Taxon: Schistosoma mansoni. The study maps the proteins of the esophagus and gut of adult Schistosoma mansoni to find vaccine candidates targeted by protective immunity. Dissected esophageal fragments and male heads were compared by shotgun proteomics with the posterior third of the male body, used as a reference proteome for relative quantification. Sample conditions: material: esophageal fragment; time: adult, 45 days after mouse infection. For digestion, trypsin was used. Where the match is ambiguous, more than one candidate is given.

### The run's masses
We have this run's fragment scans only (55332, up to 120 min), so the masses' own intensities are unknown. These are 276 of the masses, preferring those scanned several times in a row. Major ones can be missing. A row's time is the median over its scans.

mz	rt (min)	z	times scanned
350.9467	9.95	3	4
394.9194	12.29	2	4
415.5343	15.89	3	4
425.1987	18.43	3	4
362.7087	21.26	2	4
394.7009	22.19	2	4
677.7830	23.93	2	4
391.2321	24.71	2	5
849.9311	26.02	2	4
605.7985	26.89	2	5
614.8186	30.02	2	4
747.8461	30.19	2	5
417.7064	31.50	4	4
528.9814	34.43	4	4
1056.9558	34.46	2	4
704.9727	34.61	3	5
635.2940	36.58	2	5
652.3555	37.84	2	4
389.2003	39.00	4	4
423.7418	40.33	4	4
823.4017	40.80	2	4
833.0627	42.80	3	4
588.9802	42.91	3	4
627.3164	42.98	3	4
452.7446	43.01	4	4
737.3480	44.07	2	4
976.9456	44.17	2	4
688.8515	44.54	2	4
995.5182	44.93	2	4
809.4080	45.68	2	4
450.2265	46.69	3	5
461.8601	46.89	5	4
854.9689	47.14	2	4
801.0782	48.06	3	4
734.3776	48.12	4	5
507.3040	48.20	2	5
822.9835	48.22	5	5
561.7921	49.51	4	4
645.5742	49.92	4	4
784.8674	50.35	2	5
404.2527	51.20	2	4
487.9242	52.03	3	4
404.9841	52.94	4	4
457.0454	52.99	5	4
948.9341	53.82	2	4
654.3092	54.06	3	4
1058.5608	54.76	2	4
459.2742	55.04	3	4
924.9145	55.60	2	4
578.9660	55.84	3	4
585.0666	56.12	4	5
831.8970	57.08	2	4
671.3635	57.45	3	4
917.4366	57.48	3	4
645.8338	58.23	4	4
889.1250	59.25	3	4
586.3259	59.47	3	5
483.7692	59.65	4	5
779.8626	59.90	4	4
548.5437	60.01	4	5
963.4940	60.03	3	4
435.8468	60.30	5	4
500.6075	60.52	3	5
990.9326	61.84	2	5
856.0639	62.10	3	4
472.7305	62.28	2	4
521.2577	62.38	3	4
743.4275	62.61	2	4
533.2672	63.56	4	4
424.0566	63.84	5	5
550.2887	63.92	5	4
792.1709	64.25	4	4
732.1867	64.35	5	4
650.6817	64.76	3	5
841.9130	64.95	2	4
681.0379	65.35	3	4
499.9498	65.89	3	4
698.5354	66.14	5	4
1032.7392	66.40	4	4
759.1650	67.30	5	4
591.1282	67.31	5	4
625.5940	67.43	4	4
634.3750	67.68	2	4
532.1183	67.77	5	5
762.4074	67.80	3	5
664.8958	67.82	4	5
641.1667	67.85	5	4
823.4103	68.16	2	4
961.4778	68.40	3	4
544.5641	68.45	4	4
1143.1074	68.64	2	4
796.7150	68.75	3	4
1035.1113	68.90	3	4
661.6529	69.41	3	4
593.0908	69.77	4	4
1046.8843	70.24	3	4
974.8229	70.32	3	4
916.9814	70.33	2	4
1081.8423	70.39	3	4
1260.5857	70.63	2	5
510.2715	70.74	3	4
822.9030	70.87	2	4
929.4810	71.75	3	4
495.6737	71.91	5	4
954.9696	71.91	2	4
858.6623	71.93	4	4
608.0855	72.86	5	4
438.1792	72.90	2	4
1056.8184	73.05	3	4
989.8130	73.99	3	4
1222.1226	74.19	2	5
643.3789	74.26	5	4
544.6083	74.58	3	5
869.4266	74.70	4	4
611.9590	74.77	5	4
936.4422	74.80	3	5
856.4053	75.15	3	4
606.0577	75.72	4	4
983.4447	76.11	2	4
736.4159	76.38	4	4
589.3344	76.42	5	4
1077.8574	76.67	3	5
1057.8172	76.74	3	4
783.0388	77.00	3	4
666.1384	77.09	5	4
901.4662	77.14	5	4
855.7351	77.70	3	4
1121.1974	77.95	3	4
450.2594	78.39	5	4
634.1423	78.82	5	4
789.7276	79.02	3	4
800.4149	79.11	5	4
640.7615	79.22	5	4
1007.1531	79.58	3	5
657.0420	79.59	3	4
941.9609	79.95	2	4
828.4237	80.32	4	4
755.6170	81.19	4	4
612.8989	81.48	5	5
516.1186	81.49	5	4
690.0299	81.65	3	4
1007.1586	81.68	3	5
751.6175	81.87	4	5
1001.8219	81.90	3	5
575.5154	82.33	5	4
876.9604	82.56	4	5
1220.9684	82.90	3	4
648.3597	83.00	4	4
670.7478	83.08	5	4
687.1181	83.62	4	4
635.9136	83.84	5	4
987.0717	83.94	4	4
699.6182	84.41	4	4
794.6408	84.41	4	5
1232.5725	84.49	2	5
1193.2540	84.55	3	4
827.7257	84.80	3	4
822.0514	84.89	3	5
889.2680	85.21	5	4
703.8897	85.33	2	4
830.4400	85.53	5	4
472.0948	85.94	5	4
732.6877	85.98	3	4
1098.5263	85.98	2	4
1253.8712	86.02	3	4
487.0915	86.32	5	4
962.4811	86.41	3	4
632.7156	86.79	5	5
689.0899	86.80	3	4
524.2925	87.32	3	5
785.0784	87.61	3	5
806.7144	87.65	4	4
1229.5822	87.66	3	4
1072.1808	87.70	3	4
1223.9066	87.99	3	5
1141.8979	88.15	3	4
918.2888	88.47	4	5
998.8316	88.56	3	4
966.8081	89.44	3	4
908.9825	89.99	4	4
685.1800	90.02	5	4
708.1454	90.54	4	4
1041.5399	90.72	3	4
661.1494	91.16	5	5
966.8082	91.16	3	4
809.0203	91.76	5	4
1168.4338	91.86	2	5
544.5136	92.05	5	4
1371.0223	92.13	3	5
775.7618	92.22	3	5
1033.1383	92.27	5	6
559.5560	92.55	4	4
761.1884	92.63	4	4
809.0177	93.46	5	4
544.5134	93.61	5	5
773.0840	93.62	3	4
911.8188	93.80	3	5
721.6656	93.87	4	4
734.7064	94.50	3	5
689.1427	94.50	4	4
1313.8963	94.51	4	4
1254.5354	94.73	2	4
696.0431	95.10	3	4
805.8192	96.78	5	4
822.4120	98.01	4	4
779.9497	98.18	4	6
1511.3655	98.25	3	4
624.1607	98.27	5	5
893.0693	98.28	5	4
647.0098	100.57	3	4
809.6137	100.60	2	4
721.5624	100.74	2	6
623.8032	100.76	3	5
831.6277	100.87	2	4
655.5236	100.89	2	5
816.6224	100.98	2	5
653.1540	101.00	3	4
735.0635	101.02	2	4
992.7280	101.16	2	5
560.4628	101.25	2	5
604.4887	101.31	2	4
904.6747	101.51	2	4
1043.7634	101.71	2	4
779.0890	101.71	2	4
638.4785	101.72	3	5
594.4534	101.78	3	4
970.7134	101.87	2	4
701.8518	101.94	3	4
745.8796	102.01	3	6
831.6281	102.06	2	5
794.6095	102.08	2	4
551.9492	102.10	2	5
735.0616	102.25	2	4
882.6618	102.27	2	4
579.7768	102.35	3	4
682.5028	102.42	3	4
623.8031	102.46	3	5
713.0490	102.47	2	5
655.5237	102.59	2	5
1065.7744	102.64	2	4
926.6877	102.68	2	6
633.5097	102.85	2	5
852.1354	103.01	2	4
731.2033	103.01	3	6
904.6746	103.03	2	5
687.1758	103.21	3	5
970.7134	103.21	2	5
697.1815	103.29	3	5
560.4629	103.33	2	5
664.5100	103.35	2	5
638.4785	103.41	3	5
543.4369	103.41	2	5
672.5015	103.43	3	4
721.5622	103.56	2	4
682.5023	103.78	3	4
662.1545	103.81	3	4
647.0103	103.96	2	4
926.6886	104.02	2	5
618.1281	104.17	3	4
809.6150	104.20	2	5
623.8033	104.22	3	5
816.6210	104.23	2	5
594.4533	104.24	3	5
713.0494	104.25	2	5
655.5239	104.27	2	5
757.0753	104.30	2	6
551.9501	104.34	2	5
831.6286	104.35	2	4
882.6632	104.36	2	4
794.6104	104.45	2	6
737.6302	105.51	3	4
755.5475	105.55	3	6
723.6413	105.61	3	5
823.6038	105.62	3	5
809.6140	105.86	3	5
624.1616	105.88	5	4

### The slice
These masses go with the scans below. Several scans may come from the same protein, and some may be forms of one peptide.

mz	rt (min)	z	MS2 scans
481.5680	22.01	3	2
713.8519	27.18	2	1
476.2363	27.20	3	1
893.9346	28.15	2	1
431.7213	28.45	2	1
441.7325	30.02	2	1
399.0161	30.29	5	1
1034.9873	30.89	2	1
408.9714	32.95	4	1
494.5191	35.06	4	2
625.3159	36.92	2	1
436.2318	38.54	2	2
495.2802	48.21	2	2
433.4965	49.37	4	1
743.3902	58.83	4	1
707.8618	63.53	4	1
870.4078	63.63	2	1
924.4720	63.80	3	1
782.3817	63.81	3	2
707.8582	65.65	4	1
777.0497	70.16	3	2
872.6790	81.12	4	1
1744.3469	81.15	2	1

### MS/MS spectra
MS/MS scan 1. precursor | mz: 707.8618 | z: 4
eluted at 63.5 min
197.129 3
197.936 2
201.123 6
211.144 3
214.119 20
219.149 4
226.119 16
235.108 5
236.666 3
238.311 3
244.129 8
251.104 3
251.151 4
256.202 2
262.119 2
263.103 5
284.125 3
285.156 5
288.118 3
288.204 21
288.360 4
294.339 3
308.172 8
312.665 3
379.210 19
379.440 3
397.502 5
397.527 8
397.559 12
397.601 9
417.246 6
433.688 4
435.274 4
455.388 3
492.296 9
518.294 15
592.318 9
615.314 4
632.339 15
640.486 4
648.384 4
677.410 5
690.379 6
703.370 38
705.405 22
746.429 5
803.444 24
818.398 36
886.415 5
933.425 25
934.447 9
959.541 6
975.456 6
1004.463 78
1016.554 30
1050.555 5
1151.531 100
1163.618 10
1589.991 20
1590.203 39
Leading candidate: NVAIH(+57.02)LPVDFVTADKFADDANTEIR
Estimated confidence: 70%
Close rivals: none close
Ions assigned: 197.13 is internal-PV, 201.12 is internal-VT, 211.14 is internal-LP, 214.12 is b2, 235.11 is internal-DF-CO, 244.13 is internal-DK, 263.10 is internal-DF, 285.16 is b3, 288.12 is internal-TAD, 288.20 is y2, 308.17 is internal-IH(+57.02), 379.21 is internal-AIH(+57.02), 417.25 is y3, 492.30 is internal-AIH(+57.02)L, 518.29 is y4, 592.32 is b5, 615.31 is y5-NH3, 632.34 is y5, 677.41 is a6, 703.37 is y6, 705.41 is b6, 818.40 is y7, 933.43 is y8, 1004.46 is y9, 1016.55 is b9, 1151.53 is y10, 1163.62 is b10

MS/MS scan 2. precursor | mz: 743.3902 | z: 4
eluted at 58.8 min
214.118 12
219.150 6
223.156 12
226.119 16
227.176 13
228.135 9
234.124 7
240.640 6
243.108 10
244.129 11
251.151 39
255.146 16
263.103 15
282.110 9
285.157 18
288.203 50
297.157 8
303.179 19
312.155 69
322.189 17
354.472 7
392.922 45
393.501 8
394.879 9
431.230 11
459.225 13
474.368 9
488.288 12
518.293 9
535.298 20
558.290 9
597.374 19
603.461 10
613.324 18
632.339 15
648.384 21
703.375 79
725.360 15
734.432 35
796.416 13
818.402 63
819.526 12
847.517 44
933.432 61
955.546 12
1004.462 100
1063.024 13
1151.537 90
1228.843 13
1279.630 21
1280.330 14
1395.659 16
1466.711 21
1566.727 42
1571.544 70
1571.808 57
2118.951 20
Leading candidate: AKNVAIHLPVDFVTADKFADDANTEIR
Estimated confidence: 99%
Close rivals: none close
Ions assigned: 214.12 is internal-NV, 223.16 is internal-IH-CO, 244.13 is internal-DK, 251.15 is internal-IH, 263.10 is internal-DF, 285.16 is internal-NVA, 288.20 is y2, 297.16 is b3-NH3, 312.16 is internal-PVD, 322.19 is internal-AIH, 459.23 is internal-PVDF, 518.29 is y4, 558.29 is internal-PVDFV, 597.37 is b6, 632.34 is y5, 703.38 is y6, 734.43 is b7, 818.40 is y7, 819.53 is a8, 847.52 is b8, 933.43 is y8, 1004.46 is y9, 1151.54 is y10, 1279.63 is y11

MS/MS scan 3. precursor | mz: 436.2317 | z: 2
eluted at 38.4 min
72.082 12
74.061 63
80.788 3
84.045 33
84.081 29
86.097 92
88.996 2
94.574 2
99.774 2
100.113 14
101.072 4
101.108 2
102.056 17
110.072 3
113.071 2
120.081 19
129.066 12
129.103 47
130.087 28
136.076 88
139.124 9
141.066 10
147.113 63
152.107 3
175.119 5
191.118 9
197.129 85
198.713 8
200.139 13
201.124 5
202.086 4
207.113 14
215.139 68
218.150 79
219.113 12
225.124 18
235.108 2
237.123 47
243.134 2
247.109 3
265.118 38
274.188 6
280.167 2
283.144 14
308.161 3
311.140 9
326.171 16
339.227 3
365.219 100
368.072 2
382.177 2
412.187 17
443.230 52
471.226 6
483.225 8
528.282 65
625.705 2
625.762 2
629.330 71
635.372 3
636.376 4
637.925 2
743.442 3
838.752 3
Leading candidate: ELTYFAK
Estimated confidence: 99%
Close rivals: none close
Ions assigned: 74.06 is immonium T, 84.05 is immonium E-H2O, 84.08 is immonium K-NH3, 86.10 is immonium L/I, 101.11 is immonium K, 102.06 is a1, 120.08 is immonium F, 129.10 is y1-H2O, 130.09 is y1-NH3, 136.08 is immonium Y, 147.11 is y1, 191.12 is internal-FA-CO, 200.14 is y2-H2O, 201.12 is y2-NH3, 215.14 is a2, 218.15 is y2, 219.11 is internal-FA, 225.12 is b2-H2O, 237.12 is internal-TY-CO, 243.13 is b2, 247.11 is internal-TY-H2O, 265.12 is internal-TY, 283.14 is internal-YF-CO, 311.14 is internal-YF, 326.17 is b3-H2O, 365.22 is y3, 382.18 is internal-YFA, 412.19 is internal-TYF, 483.23 is internal-TYFA, 528.28 is y4, 629.33 is y5

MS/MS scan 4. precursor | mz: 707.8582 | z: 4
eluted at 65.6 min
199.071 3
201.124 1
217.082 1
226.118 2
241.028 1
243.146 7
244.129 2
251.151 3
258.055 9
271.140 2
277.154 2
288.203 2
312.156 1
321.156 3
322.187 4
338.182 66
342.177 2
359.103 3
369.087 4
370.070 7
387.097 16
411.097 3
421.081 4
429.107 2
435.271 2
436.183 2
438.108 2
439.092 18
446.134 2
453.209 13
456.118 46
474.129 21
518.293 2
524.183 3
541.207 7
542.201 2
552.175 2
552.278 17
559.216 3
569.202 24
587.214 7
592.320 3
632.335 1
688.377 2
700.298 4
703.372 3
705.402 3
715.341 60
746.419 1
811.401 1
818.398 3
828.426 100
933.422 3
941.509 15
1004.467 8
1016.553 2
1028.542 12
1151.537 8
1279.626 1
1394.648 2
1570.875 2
Leading candidate: (+57.02)-NVAIHLPVDFVTADKFADDANTEIR
Estimated confidence: 35%
Close rivals: none close
Ions assigned: 243.15 is a2, 271.14 is b2, 288.20 is y2, 342.18 is b3, 518.29 is y4, 592.32 is b5, 632.34 is y5, 688.38 is b6-NH3, 703.37 is y6, 705.40 is b6, 818.40 is y7, 933.42 is y8, 1004.47 is y9, 1016.55 is b9, 1151.54 is y10, 1279.63 is y11, 1394.65 is y12

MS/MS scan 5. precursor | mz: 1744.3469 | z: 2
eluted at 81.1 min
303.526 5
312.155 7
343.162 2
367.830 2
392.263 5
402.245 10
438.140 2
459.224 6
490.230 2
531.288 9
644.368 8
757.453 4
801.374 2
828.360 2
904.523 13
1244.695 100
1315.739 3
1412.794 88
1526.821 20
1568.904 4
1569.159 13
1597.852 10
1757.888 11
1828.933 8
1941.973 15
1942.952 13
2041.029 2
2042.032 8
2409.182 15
Leading candidate: EVTFLNDC(+57.02)VGPDVVNAC(+57.02)ANPAPGSVFLLENLR
Estimated confidence: 90%
Close rivals: none close
Ions assigned: 312.16 is b3-H2O, 343.16 is internal-LND, 402.25 is y3, 459.22 is b4-H2O, 490.23 is internal-FLND, 531.29 is y4, 644.37 is y5, 757.45 is y6, 801.37 is b7-H2O, 904.52 is y7, 1244.70 is y11, 1315.74 is y12, 1412.79 is y13, 1526.82 is y14, 1597.85 is y15, 1757.89 is y16, 1828.93 is y17, 1942.95 is y18, 2042.03 is y19

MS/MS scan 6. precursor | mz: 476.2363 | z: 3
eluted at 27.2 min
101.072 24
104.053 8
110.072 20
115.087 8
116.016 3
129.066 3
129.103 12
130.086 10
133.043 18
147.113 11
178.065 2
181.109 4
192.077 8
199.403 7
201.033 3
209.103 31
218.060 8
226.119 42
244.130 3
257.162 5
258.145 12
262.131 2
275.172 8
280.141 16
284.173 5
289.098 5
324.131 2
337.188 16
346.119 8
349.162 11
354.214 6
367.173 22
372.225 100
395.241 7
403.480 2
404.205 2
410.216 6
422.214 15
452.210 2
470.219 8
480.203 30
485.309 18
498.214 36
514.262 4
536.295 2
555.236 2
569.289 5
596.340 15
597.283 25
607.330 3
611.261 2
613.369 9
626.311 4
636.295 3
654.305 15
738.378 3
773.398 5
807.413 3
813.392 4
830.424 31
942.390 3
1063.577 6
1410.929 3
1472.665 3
Leading candidate: AHASMVGC(+57.02)QLPQK
Estimated confidence: 99%
Close rivals: none close
Ions assigned: 101.07 is immonium Q, 104.05 is immonium M, 110.07 is immonium H, 129.10 is y1-H2O, 130.09 is y1-NH3, 133.04 is immonium C(cam), 147.11 is y1, 181.11 is a2, 209.10 is b2, 218.06 is internal-GC(+57.02), 226.12 is internal-PQ, 257.16 is y2-H2O, 258.15 is y2-NH3, 262.13 is b3-H2O, 275.17 is y2, 280.14 is b3, 289.10 is internal-C(+57.02)Q, 346.12 is internal-GC(+57.02)Q, 349.16 is b4-H2O, 354.21 is y3-H2O, 367.17 is b4, 372.23 is y3, 470.22 is a5, 480.20 is b5-H2O, 485.31 is y4, 498.21 is b5, 569.29 is a6, 596.34 is y5-NH3, 597.28 is b6, 613.37 is y5, 626.31 is a7, 636.30 is b7-H2O, 654.31 is b7, 773.40 is y6, 813.39 is y7-NH3, 830.42 is y7, 942.39 is b9

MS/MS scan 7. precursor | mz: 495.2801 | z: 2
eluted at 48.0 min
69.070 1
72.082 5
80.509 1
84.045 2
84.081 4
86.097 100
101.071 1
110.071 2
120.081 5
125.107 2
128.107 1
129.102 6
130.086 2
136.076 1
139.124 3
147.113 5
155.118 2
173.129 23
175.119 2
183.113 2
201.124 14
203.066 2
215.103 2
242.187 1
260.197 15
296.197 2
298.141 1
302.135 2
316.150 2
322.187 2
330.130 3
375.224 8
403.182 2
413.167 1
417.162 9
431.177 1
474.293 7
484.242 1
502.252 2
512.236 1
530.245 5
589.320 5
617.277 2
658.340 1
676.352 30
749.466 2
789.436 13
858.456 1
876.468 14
Leading candidate: LSISDVDLK
Estimated confidence: 99%
Close rivals: none close
Ions assigned: 72.08 is immonium V, 84.08 is immonium K-NH3, 86.10 is immonium L/I, 129.10 is y1-H2O, 130.09 is y1-NH3, 147.11 is y1, 173.13 is a2, 183.11 is b2-H2O, 201.12 is b2, 203.07 is internal-SD, 215.10 is internal-DV, 242.19 is y2-H2O, 260.20 is y2, 296.20 is b3-H2O, 298.14 is internal-ISD-H2O, 302.14 is internal-SDV, 316.15 is internal-ISD, 330.13 is internal-DVD, 375.22 is y3, 403.18 is internal-SISD, 417.16 is internal-SDVD, 474.29 is y4, 589.32 is y5, 658.34 is y6-H2O, 676.35 is y6, 789.44 is y7, 858.46 is y8-H2O, 876.47 is y8

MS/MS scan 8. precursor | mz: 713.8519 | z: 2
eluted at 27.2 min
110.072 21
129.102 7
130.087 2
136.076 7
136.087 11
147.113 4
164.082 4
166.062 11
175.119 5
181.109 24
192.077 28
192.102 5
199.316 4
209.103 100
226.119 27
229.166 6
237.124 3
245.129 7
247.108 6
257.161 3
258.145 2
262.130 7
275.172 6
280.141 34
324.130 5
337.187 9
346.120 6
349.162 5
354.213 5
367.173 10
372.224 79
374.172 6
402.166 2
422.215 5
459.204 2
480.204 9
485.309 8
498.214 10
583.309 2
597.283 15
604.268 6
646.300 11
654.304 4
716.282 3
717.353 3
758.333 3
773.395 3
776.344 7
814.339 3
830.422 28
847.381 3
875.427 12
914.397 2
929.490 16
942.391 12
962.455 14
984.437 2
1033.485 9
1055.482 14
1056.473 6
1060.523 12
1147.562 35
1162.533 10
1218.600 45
Same neutral mass as scan 6, in a different charge state and at about the same time. Recurring here: scan 6's b7, b9, y1, y2, y3, y4, y6 and y7.
Leading candidate: AHASMVGC(+57.02)QLPQK
Estimated confidence: 99%
Close rivals: none close
Ions assigned: 110.07 is immonium H, 129.10 is y1-H2O, 130.09 is y1-NH3, 147.11 is y1, 181.11 is a2, 209.10 is b2, 226.12 is internal-PQ, 257.16 is y2-H2O, 258.15 is y2-NH3, 262.13 is b3-H2O, 275.17 is y2, 280.14 is b3, 346.12 is internal-GC(+57.02)Q, 349.16 is b4-H2O, 354.21 is y3-H2O, 367.17 is b4, 372.22 is y3, 459.20 is internal-GC(+57.02)QL, 480.20 is b5-H2O, 485.31 is y4, 498.21 is b5, 597.28 is b6, 654.30 is b7, 773.40 is y6, 814.34 is b8, 830.42 is y7, 914.40 is a9, 929.49 is y8, 942.39 is b9, 1055.48 is b10, 1060.52 is y9, 1147.56 is y10, 1218.60 is y11
Apparently also in the isolation window: YTEASGTLGNEER (2+), giving 175.12 is y1, 604.27 is y5, 717.35 is y6, 875.43 is y8, 962.46 is y9, 1033.49 is y10, 1162.53 is y11

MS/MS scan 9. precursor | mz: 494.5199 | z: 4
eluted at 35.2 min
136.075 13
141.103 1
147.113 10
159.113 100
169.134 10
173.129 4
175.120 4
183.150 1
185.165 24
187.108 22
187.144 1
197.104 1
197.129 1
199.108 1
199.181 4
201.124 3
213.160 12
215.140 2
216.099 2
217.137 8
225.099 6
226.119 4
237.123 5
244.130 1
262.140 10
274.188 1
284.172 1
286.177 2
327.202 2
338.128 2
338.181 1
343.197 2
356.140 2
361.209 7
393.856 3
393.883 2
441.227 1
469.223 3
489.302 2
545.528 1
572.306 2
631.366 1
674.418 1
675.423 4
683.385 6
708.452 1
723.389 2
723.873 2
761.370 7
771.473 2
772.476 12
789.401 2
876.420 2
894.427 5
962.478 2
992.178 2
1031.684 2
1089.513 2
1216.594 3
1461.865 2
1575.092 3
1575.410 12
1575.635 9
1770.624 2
Leading candidate: SVVLMSHLGRPDGHKVDK
Estimated confidence: 90%
Close rivals: none close
Ions assigned: 147.11 is y1, 159.11 is a2, 185.17 is internal-VL-CO, 187.11 is b2, 197.10 is internal-SH-CO, 213.16 is internal-VL, 225.10 is internal-SH, 244.13 is y2-H2O, 262.14 is y2, 286.18 is b3, 338.13 is internal-MSH-H2O, 338.18 is internal-SHL, 343.20 is y3-H2O, 356.14 is internal-MSH, 361.21 is y3, 469.22 is internal-LMSH, 489.30 is y4, 683.39 is y6, 723.39 is y13^2+

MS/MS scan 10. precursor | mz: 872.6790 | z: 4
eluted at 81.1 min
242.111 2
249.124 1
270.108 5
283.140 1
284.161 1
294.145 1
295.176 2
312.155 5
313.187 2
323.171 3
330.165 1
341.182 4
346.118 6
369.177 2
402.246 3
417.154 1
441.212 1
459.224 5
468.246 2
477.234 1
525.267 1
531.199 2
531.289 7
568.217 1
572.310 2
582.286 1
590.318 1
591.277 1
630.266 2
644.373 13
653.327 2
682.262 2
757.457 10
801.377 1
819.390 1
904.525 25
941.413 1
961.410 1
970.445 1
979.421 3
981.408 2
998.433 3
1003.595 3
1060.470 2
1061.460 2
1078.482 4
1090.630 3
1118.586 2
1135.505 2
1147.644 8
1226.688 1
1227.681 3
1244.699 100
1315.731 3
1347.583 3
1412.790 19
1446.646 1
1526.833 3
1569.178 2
The same neutral mass as scan 5, in a different charge state and at about the same time. Recurring here: that scan's y4, y5, y6, y7, y11, y12, y13 and y14.
Leading candidate: EVTFLNDC(+57.02)VGPDVVNAC(+57.02)ANPAPGSVFLLENLR
Estimated confidence: 99%
Close rivals: none close
Ions assigned: 242.11 is internal-PGS, 249.12 is internal-TF, 270.11 is internal-GPD, 283.14 is internal-ANP, 312.16 is b3-H2O, 313.19 is internal-VVN, 323.17 is internal-PAPG, 330.17 is b3, 341.18 is internal-PGSV, 346.12 is internal-NAC(+57.02), 369.18 is internal-VGPD, 402.25 is y3, 417.15 is internal-NAC(+57.02)A, 459.22 is b4-H2O, 477.23 is b4, 525.27 is internal-PDVVN, 531.29 is y4, 572.31 is b5-H2O, 590.32 is b5, 644.37 is y5, 757.46 is y6, 801.38 is b7-H2O, 819.39 is b7, 904.53 is y7, 961.41 is b8-H2O, 979.42 is b8, 1003.60 is y8, 1060.47 is b9-H2O, 1061.46 is b9-NH3, 1078.48 is b9, 1090.63 is y9, 1135.51 is b10, 1147.64 is y10, 1226.69 is y11-H2O, 1227.68 is y11-NH3, 1244.70 is y11, 1315.73 is y12, 1347.58 is b12, 1412.79 is y13, 1446.65 is b13, 1526.83 is y14

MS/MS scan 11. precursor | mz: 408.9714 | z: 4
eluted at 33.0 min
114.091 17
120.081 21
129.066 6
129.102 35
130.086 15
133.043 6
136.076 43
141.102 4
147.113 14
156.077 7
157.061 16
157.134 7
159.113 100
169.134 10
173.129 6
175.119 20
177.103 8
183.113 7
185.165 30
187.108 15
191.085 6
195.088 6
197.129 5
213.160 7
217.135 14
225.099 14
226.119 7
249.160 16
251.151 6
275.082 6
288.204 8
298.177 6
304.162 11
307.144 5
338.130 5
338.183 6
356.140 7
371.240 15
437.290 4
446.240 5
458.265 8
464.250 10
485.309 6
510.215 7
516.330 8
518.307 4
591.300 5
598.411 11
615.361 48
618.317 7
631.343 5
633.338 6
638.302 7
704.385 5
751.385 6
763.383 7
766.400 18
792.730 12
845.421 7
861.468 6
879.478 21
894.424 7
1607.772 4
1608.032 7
Leading candidate: SVVLMSHLGRPDGHK
Estimated confidence: 90%
Close rivals: none close
Ions assigned: 129.10 is y1-H2O, 130.09 is y1-NH3, 147.11 is y1, 159.11 is a2, 187.11 is b2, 338.13 is internal-MSH-H2O, 338.18 is internal-SHL, 356.14 is internal-MSH, 766.40 is y7, 861.47 is y8-H2O, 879.48 is y8

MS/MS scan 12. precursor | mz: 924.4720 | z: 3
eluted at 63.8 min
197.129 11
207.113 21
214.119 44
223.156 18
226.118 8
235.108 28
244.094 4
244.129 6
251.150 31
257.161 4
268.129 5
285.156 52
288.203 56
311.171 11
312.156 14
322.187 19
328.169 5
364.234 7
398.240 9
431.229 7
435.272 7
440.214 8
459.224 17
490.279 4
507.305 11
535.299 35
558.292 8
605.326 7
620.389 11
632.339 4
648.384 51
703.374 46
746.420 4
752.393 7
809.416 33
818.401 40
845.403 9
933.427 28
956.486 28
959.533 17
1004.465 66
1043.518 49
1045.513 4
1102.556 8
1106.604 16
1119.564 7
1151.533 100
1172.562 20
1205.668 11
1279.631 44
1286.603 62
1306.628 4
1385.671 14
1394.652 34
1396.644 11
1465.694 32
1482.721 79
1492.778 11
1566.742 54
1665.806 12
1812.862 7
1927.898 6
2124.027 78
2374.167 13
Against scan 2, this peptide measures about 199.14 Da lighter. Shared peaks include scan 2's y2, y5, y6, y7, y8, y9, y10 and y11. Shifted by that mass: that scan's b6 to 398.24 (b4 here), b7 to 535.30 (b5 here), b8 to 648.38 (b6 here).
Leading candidate: NVAIHLPVDFVTADKFADDANTEIR
Estimated confidence: 99%
Close rivals: none close
Ions assigned: 197.13 is internal-PV, 214.12 is b2, 223.16 is internal-IH-CO, 244.13 is internal-DK, 251.15 is internal-IH, 257.16 is a3, 268.13 is b3-NH3, 285.16 is b3, 288.20 is y2, 312.16 is internal-PVD, 322.19 is internal-AIH, 364.23 is internal-IHL, 398.24 is b4, 435.27 is internal-AIHL, 459.22 is internal-PVDF, 507.31 is a5, 535.30 is b5, 558.29 is internal-PVDFV, 620.39 is a6, 632.34 is y5, 648.38 is b6, 703.37 is y6, 818.40 is y7, 933.43 is y8, 959.53 is b9, 1004.47 is y9, 1106.60 is b10, 1151.53 is y10, 1205.67 is b11, 1279.63 is y11, 1394.65 is y12, 1465.69 is y13, 1492.78 is b14, 1566.74 is y14, 1665.81 is y15, 1812.86 is y16, 1927.90 is y17, 2124.03 is y19, 2374.17 is y21
Apparently also in the isolation window: AYMPVNESFGFTTDLR (2+), giving 235.11 is b2, 605.33 is y5, 752.39 is y6, 809.42 is y7, 956.49 is y8, 1043.52 is y9, 1172.56 is y10, 1286.60 is y11, 1385.67 is y12, 1482.72 is y13

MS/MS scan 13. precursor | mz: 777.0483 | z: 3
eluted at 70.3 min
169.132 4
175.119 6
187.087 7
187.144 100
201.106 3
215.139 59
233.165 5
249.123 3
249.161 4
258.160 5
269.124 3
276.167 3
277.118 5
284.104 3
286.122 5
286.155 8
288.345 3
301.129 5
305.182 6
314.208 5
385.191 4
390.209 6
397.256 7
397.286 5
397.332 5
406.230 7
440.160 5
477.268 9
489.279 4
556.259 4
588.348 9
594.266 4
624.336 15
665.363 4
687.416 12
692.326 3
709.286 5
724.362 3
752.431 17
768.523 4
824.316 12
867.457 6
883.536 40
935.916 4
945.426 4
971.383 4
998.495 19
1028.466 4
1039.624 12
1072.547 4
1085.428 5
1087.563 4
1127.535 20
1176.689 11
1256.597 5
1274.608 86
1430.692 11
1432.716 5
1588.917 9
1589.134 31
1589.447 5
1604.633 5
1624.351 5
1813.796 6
Leading candidate: TIVWNGPMGVFEMDKFATGTK
Estimated confidence: 99%
Close rivals: none close
Ions assigned: 187.14 is a2, 215.14 is b2, 249.12 is internal-FE-CO, 258.16 is internal-VW-CO, 269.12 is internal-NGP, 277.12 is internal-FE, 286.12 is internal-GPM, 286.16 is internal-VW, 301.13 is internal-WN, 305.18 is y3, 314.21 is b3, 385.19 is internal-PMGV, 406.23 is y4, 477.27 is y5, 624.34 is y6, 752.43 is y7, 867.46 is y8, 998.50 is y9, 1127.54 is y10, 1256.60 is y11-H2O, 1274.61 is y11, 1430.69 is y13

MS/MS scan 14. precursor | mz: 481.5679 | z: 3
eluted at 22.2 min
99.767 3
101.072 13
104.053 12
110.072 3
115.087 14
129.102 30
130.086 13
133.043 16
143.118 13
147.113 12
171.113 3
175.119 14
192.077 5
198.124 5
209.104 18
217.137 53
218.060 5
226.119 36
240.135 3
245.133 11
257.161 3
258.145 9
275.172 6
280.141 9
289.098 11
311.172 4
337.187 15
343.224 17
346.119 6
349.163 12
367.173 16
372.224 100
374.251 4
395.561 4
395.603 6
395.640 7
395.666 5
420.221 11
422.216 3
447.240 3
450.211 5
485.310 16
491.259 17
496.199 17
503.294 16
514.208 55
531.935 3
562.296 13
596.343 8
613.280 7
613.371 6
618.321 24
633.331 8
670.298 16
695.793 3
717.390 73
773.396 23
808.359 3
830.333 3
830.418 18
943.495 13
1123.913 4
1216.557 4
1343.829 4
Against scan 8, the neutral mass is about 15.99 Da heavier. The peaks in common include scan 8's b3, b4, y1, y2, y3, y4, y6 and y7. Shifted by that mass: scan 8's b5 to 514.21, b6 to 613.28, b7 to 670.30, b8 to 830.33.
Leading candidate: AHASM(+15.99)VGC(+57.02)QLPQK
Estimated confidence: 99%
Close rivals: none close
Ions assigned: 101.07 is immonium Q, 104.05 is immonium M, 110.07 is immonium H, 129.10 is y1-H2O, 130.09 is y1-NH3, 133.04 is immonium C(cam), 147.11 is y1, 198.12 is internal-PQ-CO, 209.10 is b2, 218.06 is internal-GC(+57.02), 226.12 is internal-PQ, 257.16 is y2-H2O, 258.15 is y2-NH3, 275.17 is y2, 280.14 is b3, 289.10 is internal-C(+57.02)Q, 346.12 is internal-GC(+57.02)Q, 349.16 is b4-H2O, 367.17 is b4, 372.22 is y3, 450.21 is b5-CH4SO, 485.31 is y4, 496.20 is b5-H2O, 514.21 is b5, 596.34 is y5-NH3, 613.28 is b6, 613.37 is y5, 670.30 is b7, 773.40 is y6, 830.33 is b8, 830.42 is y7

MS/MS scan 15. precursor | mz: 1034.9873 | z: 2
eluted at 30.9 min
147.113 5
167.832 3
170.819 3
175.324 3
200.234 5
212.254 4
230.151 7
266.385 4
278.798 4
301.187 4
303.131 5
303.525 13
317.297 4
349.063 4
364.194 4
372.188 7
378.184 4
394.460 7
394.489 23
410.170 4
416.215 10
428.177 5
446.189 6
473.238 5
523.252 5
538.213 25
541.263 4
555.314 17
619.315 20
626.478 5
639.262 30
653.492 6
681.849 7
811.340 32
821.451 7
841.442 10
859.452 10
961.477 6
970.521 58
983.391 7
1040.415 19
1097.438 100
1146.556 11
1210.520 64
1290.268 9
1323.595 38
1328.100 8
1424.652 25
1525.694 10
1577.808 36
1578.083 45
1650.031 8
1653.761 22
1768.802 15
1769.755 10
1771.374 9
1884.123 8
Leading candidate: ATKN(+0.98)GATTIIGGGDTATC(+57.02)C(+57.02)AK
Estimated confidence: 98%
Close rivals: none close
Ions assigned: 147.11 is y1, 230.15 is internal-TK, 301.19 is b3, 372.19 is internal-KN(+0.98)GA, 378.18 is y3, 416.22 is b4, 473.24 is b5, 538.21 is y4, 639.26 is y5, 811.34 is y7, 841.44 is b9-H2O, 859.45 is b9, 983.39 is y9, 1040.42 is y10, 1097.44 is y11, 1210.52 is y12, 1323.60 is y13, 1424.65 is y14, 1525.69 is y15, 1653.76 is y17, 1768.80 is y18

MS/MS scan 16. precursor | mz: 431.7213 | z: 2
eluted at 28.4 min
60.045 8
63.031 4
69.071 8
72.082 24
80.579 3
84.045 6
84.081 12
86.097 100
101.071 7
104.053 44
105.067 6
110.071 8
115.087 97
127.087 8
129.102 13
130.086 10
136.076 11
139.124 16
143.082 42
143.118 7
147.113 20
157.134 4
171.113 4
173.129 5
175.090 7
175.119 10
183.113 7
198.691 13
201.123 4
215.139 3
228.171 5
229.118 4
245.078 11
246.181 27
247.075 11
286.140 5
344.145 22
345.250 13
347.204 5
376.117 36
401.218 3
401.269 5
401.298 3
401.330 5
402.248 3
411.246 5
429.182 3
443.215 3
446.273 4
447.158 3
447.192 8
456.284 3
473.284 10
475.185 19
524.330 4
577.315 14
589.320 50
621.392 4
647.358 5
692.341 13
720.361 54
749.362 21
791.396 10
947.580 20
Leading candidate: AAMDEVVK
Estimated confidence: 99%
Close rivals: none close
Ions assigned: 72.08 is immonium V, 84.05 is immonium E-H2O, 84.08 is immonium K-NH3, 104.05 is immonium M, 115.09 is a2, 129.10 is y1-H2O, 130.09 is y1-NH3, 143.08 is b2, 147.11 is y1, 201.12 is internal-EV-CO, 228.17 is y2-H2O, 229.12 is internal-EV, 245.08 is internal-DE, 246.18 is y2, 247.08 is internal-MD, 344.15 is internal-DEV, 345.25 is y3, 376.12 is internal-MDE, 443.22 is internal-DEVV, 447.16 is internal-AMDE, 456.28 is y4-H2O, 475.19 is internal-MDEV, 589.32 is y5, 720.36 is y6, 791.40 is y7

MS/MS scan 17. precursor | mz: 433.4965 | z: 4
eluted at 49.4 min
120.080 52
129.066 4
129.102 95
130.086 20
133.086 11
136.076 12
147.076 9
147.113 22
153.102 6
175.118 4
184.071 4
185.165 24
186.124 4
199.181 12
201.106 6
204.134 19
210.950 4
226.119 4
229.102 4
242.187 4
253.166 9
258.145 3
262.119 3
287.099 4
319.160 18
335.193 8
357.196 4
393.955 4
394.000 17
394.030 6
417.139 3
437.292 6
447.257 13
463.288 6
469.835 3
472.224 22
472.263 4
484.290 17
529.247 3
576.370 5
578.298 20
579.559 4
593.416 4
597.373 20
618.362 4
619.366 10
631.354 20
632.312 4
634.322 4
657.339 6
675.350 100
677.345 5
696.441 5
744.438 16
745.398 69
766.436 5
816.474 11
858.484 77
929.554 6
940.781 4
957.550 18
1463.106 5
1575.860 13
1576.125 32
Leading candidate: VLIRVDFNVPMKDGK
Estimated confidence: 99%
Close rivals: none close
Ions assigned: 120.08 is immonium F, 129.10 is y1-H2O, 130.09 is y1-NH3, 147.11 is y1, 185.17 is a2, 186.12 is y2-H2O, 204.13 is y2, 319.16 is y3, 357.20 is internal-PMK, 447.26 is y4, 472.22 is internal-PMKD, 484.29 is internal-IRVD, 529.25 is internal-PMKDG, 578.30 is y5, 657.34 is y6-H2O, 675.35 is y6, 696.44 is b6, 929.55 is a8, 957.55 is b8

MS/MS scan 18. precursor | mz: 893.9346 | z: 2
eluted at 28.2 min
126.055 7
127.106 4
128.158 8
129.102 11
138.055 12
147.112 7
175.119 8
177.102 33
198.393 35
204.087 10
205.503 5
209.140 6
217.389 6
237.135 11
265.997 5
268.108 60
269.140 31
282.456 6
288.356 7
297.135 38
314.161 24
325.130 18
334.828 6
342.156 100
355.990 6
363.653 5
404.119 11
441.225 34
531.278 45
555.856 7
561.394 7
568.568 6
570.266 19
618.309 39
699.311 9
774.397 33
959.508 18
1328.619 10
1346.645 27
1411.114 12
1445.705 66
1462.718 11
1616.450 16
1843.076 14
Leading candidate: FH(+57.02)VEEEGKGVSPTGEK
Estimated confidence: 45%
Close rivals: (+57.02)-FHVEEEGKGVSPTGEK, probability 25%
These differ only in where the modification sits.
Ions assigned (best match): 129.10 is y1-H2O, 147.11 is y1, 314.16 is a2, 342.16 is b2, 441.23 is b3, 531.28 is y5, 570.27 is b4, 618.31 is y6, 699.31 is b5, 774.40 is y8, 959.51 is y10, 1346.65 is y13, 1445.71 is y14

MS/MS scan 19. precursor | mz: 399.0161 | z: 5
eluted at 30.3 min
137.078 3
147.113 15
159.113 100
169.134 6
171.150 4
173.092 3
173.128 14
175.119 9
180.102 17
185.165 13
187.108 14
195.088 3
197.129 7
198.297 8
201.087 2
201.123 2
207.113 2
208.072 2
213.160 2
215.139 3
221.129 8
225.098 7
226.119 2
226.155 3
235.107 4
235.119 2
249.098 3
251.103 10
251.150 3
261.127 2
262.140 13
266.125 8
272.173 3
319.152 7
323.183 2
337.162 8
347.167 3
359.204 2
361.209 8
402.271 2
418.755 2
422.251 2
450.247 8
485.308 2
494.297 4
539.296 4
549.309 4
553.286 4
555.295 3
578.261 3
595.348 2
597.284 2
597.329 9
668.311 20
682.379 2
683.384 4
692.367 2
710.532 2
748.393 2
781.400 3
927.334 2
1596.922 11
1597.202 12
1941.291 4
Compared with scan 9, the neutral mass is about 15.99 Da heavier. Shared peaks include scan 9's b2, y1, y2, y3 and y6.
Leading candidate: SVVLM(+15.99)SHLGRPDGHKVDK
Estimated confidence: 90%
Close rivals: none close
Ions assigned: 147.11 is y1, 159.11 is a2, 187.11 is b2, 262.14 is y2, 323.18 is internal-GHK, 361.21 is y3, 422.25 is internal-GHKV, 597.33 is b11^2+, 683.38 is y6

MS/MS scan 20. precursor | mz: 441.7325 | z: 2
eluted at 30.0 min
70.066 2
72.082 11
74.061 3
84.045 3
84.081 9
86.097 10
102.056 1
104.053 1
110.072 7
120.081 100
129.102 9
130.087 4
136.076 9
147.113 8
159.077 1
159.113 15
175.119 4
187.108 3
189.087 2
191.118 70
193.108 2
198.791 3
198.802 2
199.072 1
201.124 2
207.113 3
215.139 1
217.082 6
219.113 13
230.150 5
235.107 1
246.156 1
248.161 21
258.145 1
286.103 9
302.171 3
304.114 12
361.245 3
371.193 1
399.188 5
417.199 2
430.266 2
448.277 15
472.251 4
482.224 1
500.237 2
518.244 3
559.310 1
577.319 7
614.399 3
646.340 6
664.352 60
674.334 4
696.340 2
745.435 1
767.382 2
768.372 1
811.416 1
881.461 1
Leading candidate: AFSESLTK
Estimated confidence: 99%
Close rivals: none close
Ions assigned: 74.06 is immonium T, 84.05 is immonium E-H2O, 84.08 is immonium K-NH3, 86.10 is immonium L/I, 102.06 is immonium E, 120.08 is immonium F, 129.10 is y1-H2O, 130.09 is y1-NH3, 147.11 is y1, 189.09 is internal-SE-CO, 191.12 is a2, 199.07 is internal-SE-H2O, 201.12 is internal-SL, 207.11 is internal-FS-CO, 215.14 is internal-LT, 217.08 is internal-SE, 219.11 is b2, 230.15 is y2-H2O, 235.11 is internal-FS, 248.16 is y2, 286.10 is internal-SES-H2O, 302.17 is internal-SLT, 304.11 is internal-SES, 361.25 is y3, 417.20 is internal-SESL, 430.27 is y4-H2O, 448.28 is y4, 559.31 is y5-H2O, 577.32 is y5, 646.34 is y6-H2O, 664.35 is y6, 811.42 is y7

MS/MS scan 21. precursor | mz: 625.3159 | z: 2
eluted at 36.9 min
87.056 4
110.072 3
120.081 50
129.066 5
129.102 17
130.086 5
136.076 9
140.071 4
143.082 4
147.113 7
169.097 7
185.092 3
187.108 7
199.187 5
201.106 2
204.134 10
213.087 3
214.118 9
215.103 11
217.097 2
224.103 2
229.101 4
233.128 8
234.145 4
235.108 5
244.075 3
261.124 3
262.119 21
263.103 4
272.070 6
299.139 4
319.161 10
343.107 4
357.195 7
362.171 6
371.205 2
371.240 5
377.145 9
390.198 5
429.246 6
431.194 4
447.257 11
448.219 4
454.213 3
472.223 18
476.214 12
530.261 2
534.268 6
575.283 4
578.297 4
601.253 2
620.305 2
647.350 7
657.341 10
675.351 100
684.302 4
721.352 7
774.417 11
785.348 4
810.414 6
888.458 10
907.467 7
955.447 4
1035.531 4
Against scan 17, this peptide measures about 481.34 Da lighter. The peaks in common include that scan's y1, y2, y3, y4, y5 and y6. Shifted by that mass: that scan's b6 to 215.10 (b2 here), b8 to 476.21 (b4 here).
Leading candidate: VDFNVPMKDGK
Estimated confidence: 99%
Close rivals: none close
Ions assigned: 87.06 is immonium N, 120.08 is immonium F, 129.10 is y1-H2O, 130.09 is y1-NH3, 147.11 is y1, 187.11 is a2, 201.11 is internal-PM-CO, 204.13 is y2, 214.12 is internal-NV, 215.10 is b2, 229.10 is internal-PM, 235.11 is internal-DF-CO, 262.12 is internal-FN, 263.10 is internal-DF, 319.16 is y3, 357.20 is internal-PMK, 362.17 is b3, 377.15 is internal-DFN, 429.25 is y4-H2O, 447.26 is y4, 448.22 is a4, 472.22 is internal-PMKD, 476.21 is b4, 575.28 is b5, 578.30 is y5, 657.34 is y6-H2O, 675.35 is y6, 774.42 is y7, 888.46 is y8, 1035.53 is y9

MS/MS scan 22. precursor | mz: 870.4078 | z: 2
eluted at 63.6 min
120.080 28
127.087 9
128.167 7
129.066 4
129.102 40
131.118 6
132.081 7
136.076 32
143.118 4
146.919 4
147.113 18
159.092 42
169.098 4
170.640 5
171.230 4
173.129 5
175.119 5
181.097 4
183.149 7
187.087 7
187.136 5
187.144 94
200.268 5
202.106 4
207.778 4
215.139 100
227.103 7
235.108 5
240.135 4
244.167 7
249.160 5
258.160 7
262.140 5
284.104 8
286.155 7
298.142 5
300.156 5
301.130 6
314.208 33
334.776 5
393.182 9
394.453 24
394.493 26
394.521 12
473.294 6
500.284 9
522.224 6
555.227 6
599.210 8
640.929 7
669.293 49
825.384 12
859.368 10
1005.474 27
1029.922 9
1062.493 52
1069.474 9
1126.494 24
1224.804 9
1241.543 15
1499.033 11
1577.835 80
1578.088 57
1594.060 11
Leading candidate: TIVWNGPM(+15.99)GVFEMDK
Estimated confidence: 99%
Close rivals: none close
Ions assigned: 120.08 is immonium F, 129.10 is y1-H2O, 147.11 is y1, 159.09 is immonium W, 187.14 is a2, 215.14 is b2, 258.16 is internal-VW-CO, 262.14 is y2, 286.16 is internal-VW, 301.13 is internal-WN, 314.21 is b3, 393.18 is y3, 500.28 is b4, 522.22 is y4, 669.29 is y5, 825.38 is y7, 1005.47 is y9-CH4SO, 1062.49 is y10-CH4SO, 1069.47 is y9, 1126.49 is y10

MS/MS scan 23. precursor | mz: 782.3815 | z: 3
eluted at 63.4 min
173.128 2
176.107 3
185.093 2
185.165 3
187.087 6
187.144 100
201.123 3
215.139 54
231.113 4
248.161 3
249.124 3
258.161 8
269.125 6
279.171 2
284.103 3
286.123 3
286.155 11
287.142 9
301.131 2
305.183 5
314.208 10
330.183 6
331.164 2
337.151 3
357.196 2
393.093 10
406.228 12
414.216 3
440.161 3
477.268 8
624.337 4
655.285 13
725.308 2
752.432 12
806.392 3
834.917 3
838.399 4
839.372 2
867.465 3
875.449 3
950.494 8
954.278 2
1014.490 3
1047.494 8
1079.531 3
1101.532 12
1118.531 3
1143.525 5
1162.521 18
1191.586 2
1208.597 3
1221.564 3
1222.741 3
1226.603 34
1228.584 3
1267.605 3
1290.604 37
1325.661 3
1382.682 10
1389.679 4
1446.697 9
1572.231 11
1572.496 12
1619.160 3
Compared with scan 13, the neutral mass is about 16.00 Da heavier. The peaks in common include scan 13's b2, b3, y3, y4, y5, y6, y7 and y8. Moved by the same mass: scan 13's y9 to 1014.49, y11 to 1290.60, y13 to 1446.70.
Leading candidate: TIVWNGPMGVFEM(+15.99)DKFATGTK
Estimated confidence: 99%
Close rivals: none close
Ions assigned: 187.14 is a2, 215.14 is b2, 248.16 is y2, 258.16 is internal-VW-CO, 269.13 is internal-NGP, 286.12 is internal-GPM, 286.16 is internal-VW, 301.13 is internal-WN, 305.18 is y3, 314.21 is b3, 331.16 is internal-ATGT, 406.23 is y4, 477.27 is y5, 624.34 is y6, 752.43 is y7, 867.47 is y8, 950.49 is y9-CH4SO, 1014.49 is y9, 1226.60 is y11-CH4SO, 1290.60 is y11, 1389.68 is y12, 1446.70 is y13

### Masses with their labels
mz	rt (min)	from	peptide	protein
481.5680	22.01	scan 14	AHASM(+15.99)VGC(+57.02)QLPQK	PGK
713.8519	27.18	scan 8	AHASMVGC(+57.02)QLPQK	PGK
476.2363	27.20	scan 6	AHASMVGC(+57.02)QLPQK	PGK
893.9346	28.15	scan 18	FH(+57.02)VEEEGKGVSPTGEK (only a guess)	PGK, if the peptide is right
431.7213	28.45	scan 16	AAMDEVVK	PGK
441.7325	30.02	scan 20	AFSESLTK	PGK
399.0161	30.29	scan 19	SVVLM(+15.99)SHLGRPDGHKVDK	PGK
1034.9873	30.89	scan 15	ATKN(+0.98)GATTIIGGGDTATC(+57.02)C(+57.02)AK	PGK
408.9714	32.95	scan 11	SVVLMSHLGRPDGHK	PGK
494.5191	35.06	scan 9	SVVLMSHLGRPDGHKVDK	PGK
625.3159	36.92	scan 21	VDFNVPMKDGK	PGK
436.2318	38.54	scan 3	ELTYFAK	PGK
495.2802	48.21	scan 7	LSISDVDLK	PGK
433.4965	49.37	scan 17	VLIRVDFNVPMKDGK	PGK
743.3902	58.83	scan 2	AKNVAIHLPVDFVTADKFADDANTEIR	PGK
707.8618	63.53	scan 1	NVAIH(+57.02)LPVDFVTADKFADDANTEIR (uncertain)	PGK, if the peptide is right
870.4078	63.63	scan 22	TIVWNGPM(+15.99)GVFEMDK	PGK
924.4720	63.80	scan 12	NVAIHLPVDFVTADKFADDANTEIR	PGK
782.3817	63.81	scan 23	TIVWNGPMGVFEM(+15.99)DKFATGTK	PGK
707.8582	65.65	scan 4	(+57.02)-NVAIHLPVDFVTADKFADDANTEIR (only a guess)	PGK, if the peptide is right
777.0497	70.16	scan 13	TIVWNGPMGVFEMDKFATGTK	PGK
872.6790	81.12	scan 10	EVTFLNDC(+57.02)VGPDVVNAC(+57.02)ANPAPGSVFLLENLR	PGK
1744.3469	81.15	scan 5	EVTFLNDC(+57.02)VGPDVVNAC(+57.02)ANPAPGSVFLLENLR	PGK

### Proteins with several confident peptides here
- Scans 2, 3, 5, 6, 7, 8, 9, 10, 11, 12, 13, 14, 15, 16, 17, 19, 20, 21, 22 and 23: 15 peptides of Phosphoglycerate kinase (PGK, P41759). These scans cover residues 6-14, 18-32, 56-73, 90-121, 147-154, 170-182, 191-197, 273-299 and 331-380 of its 416 residues. Scans 1, 4 and 18 may belong here too.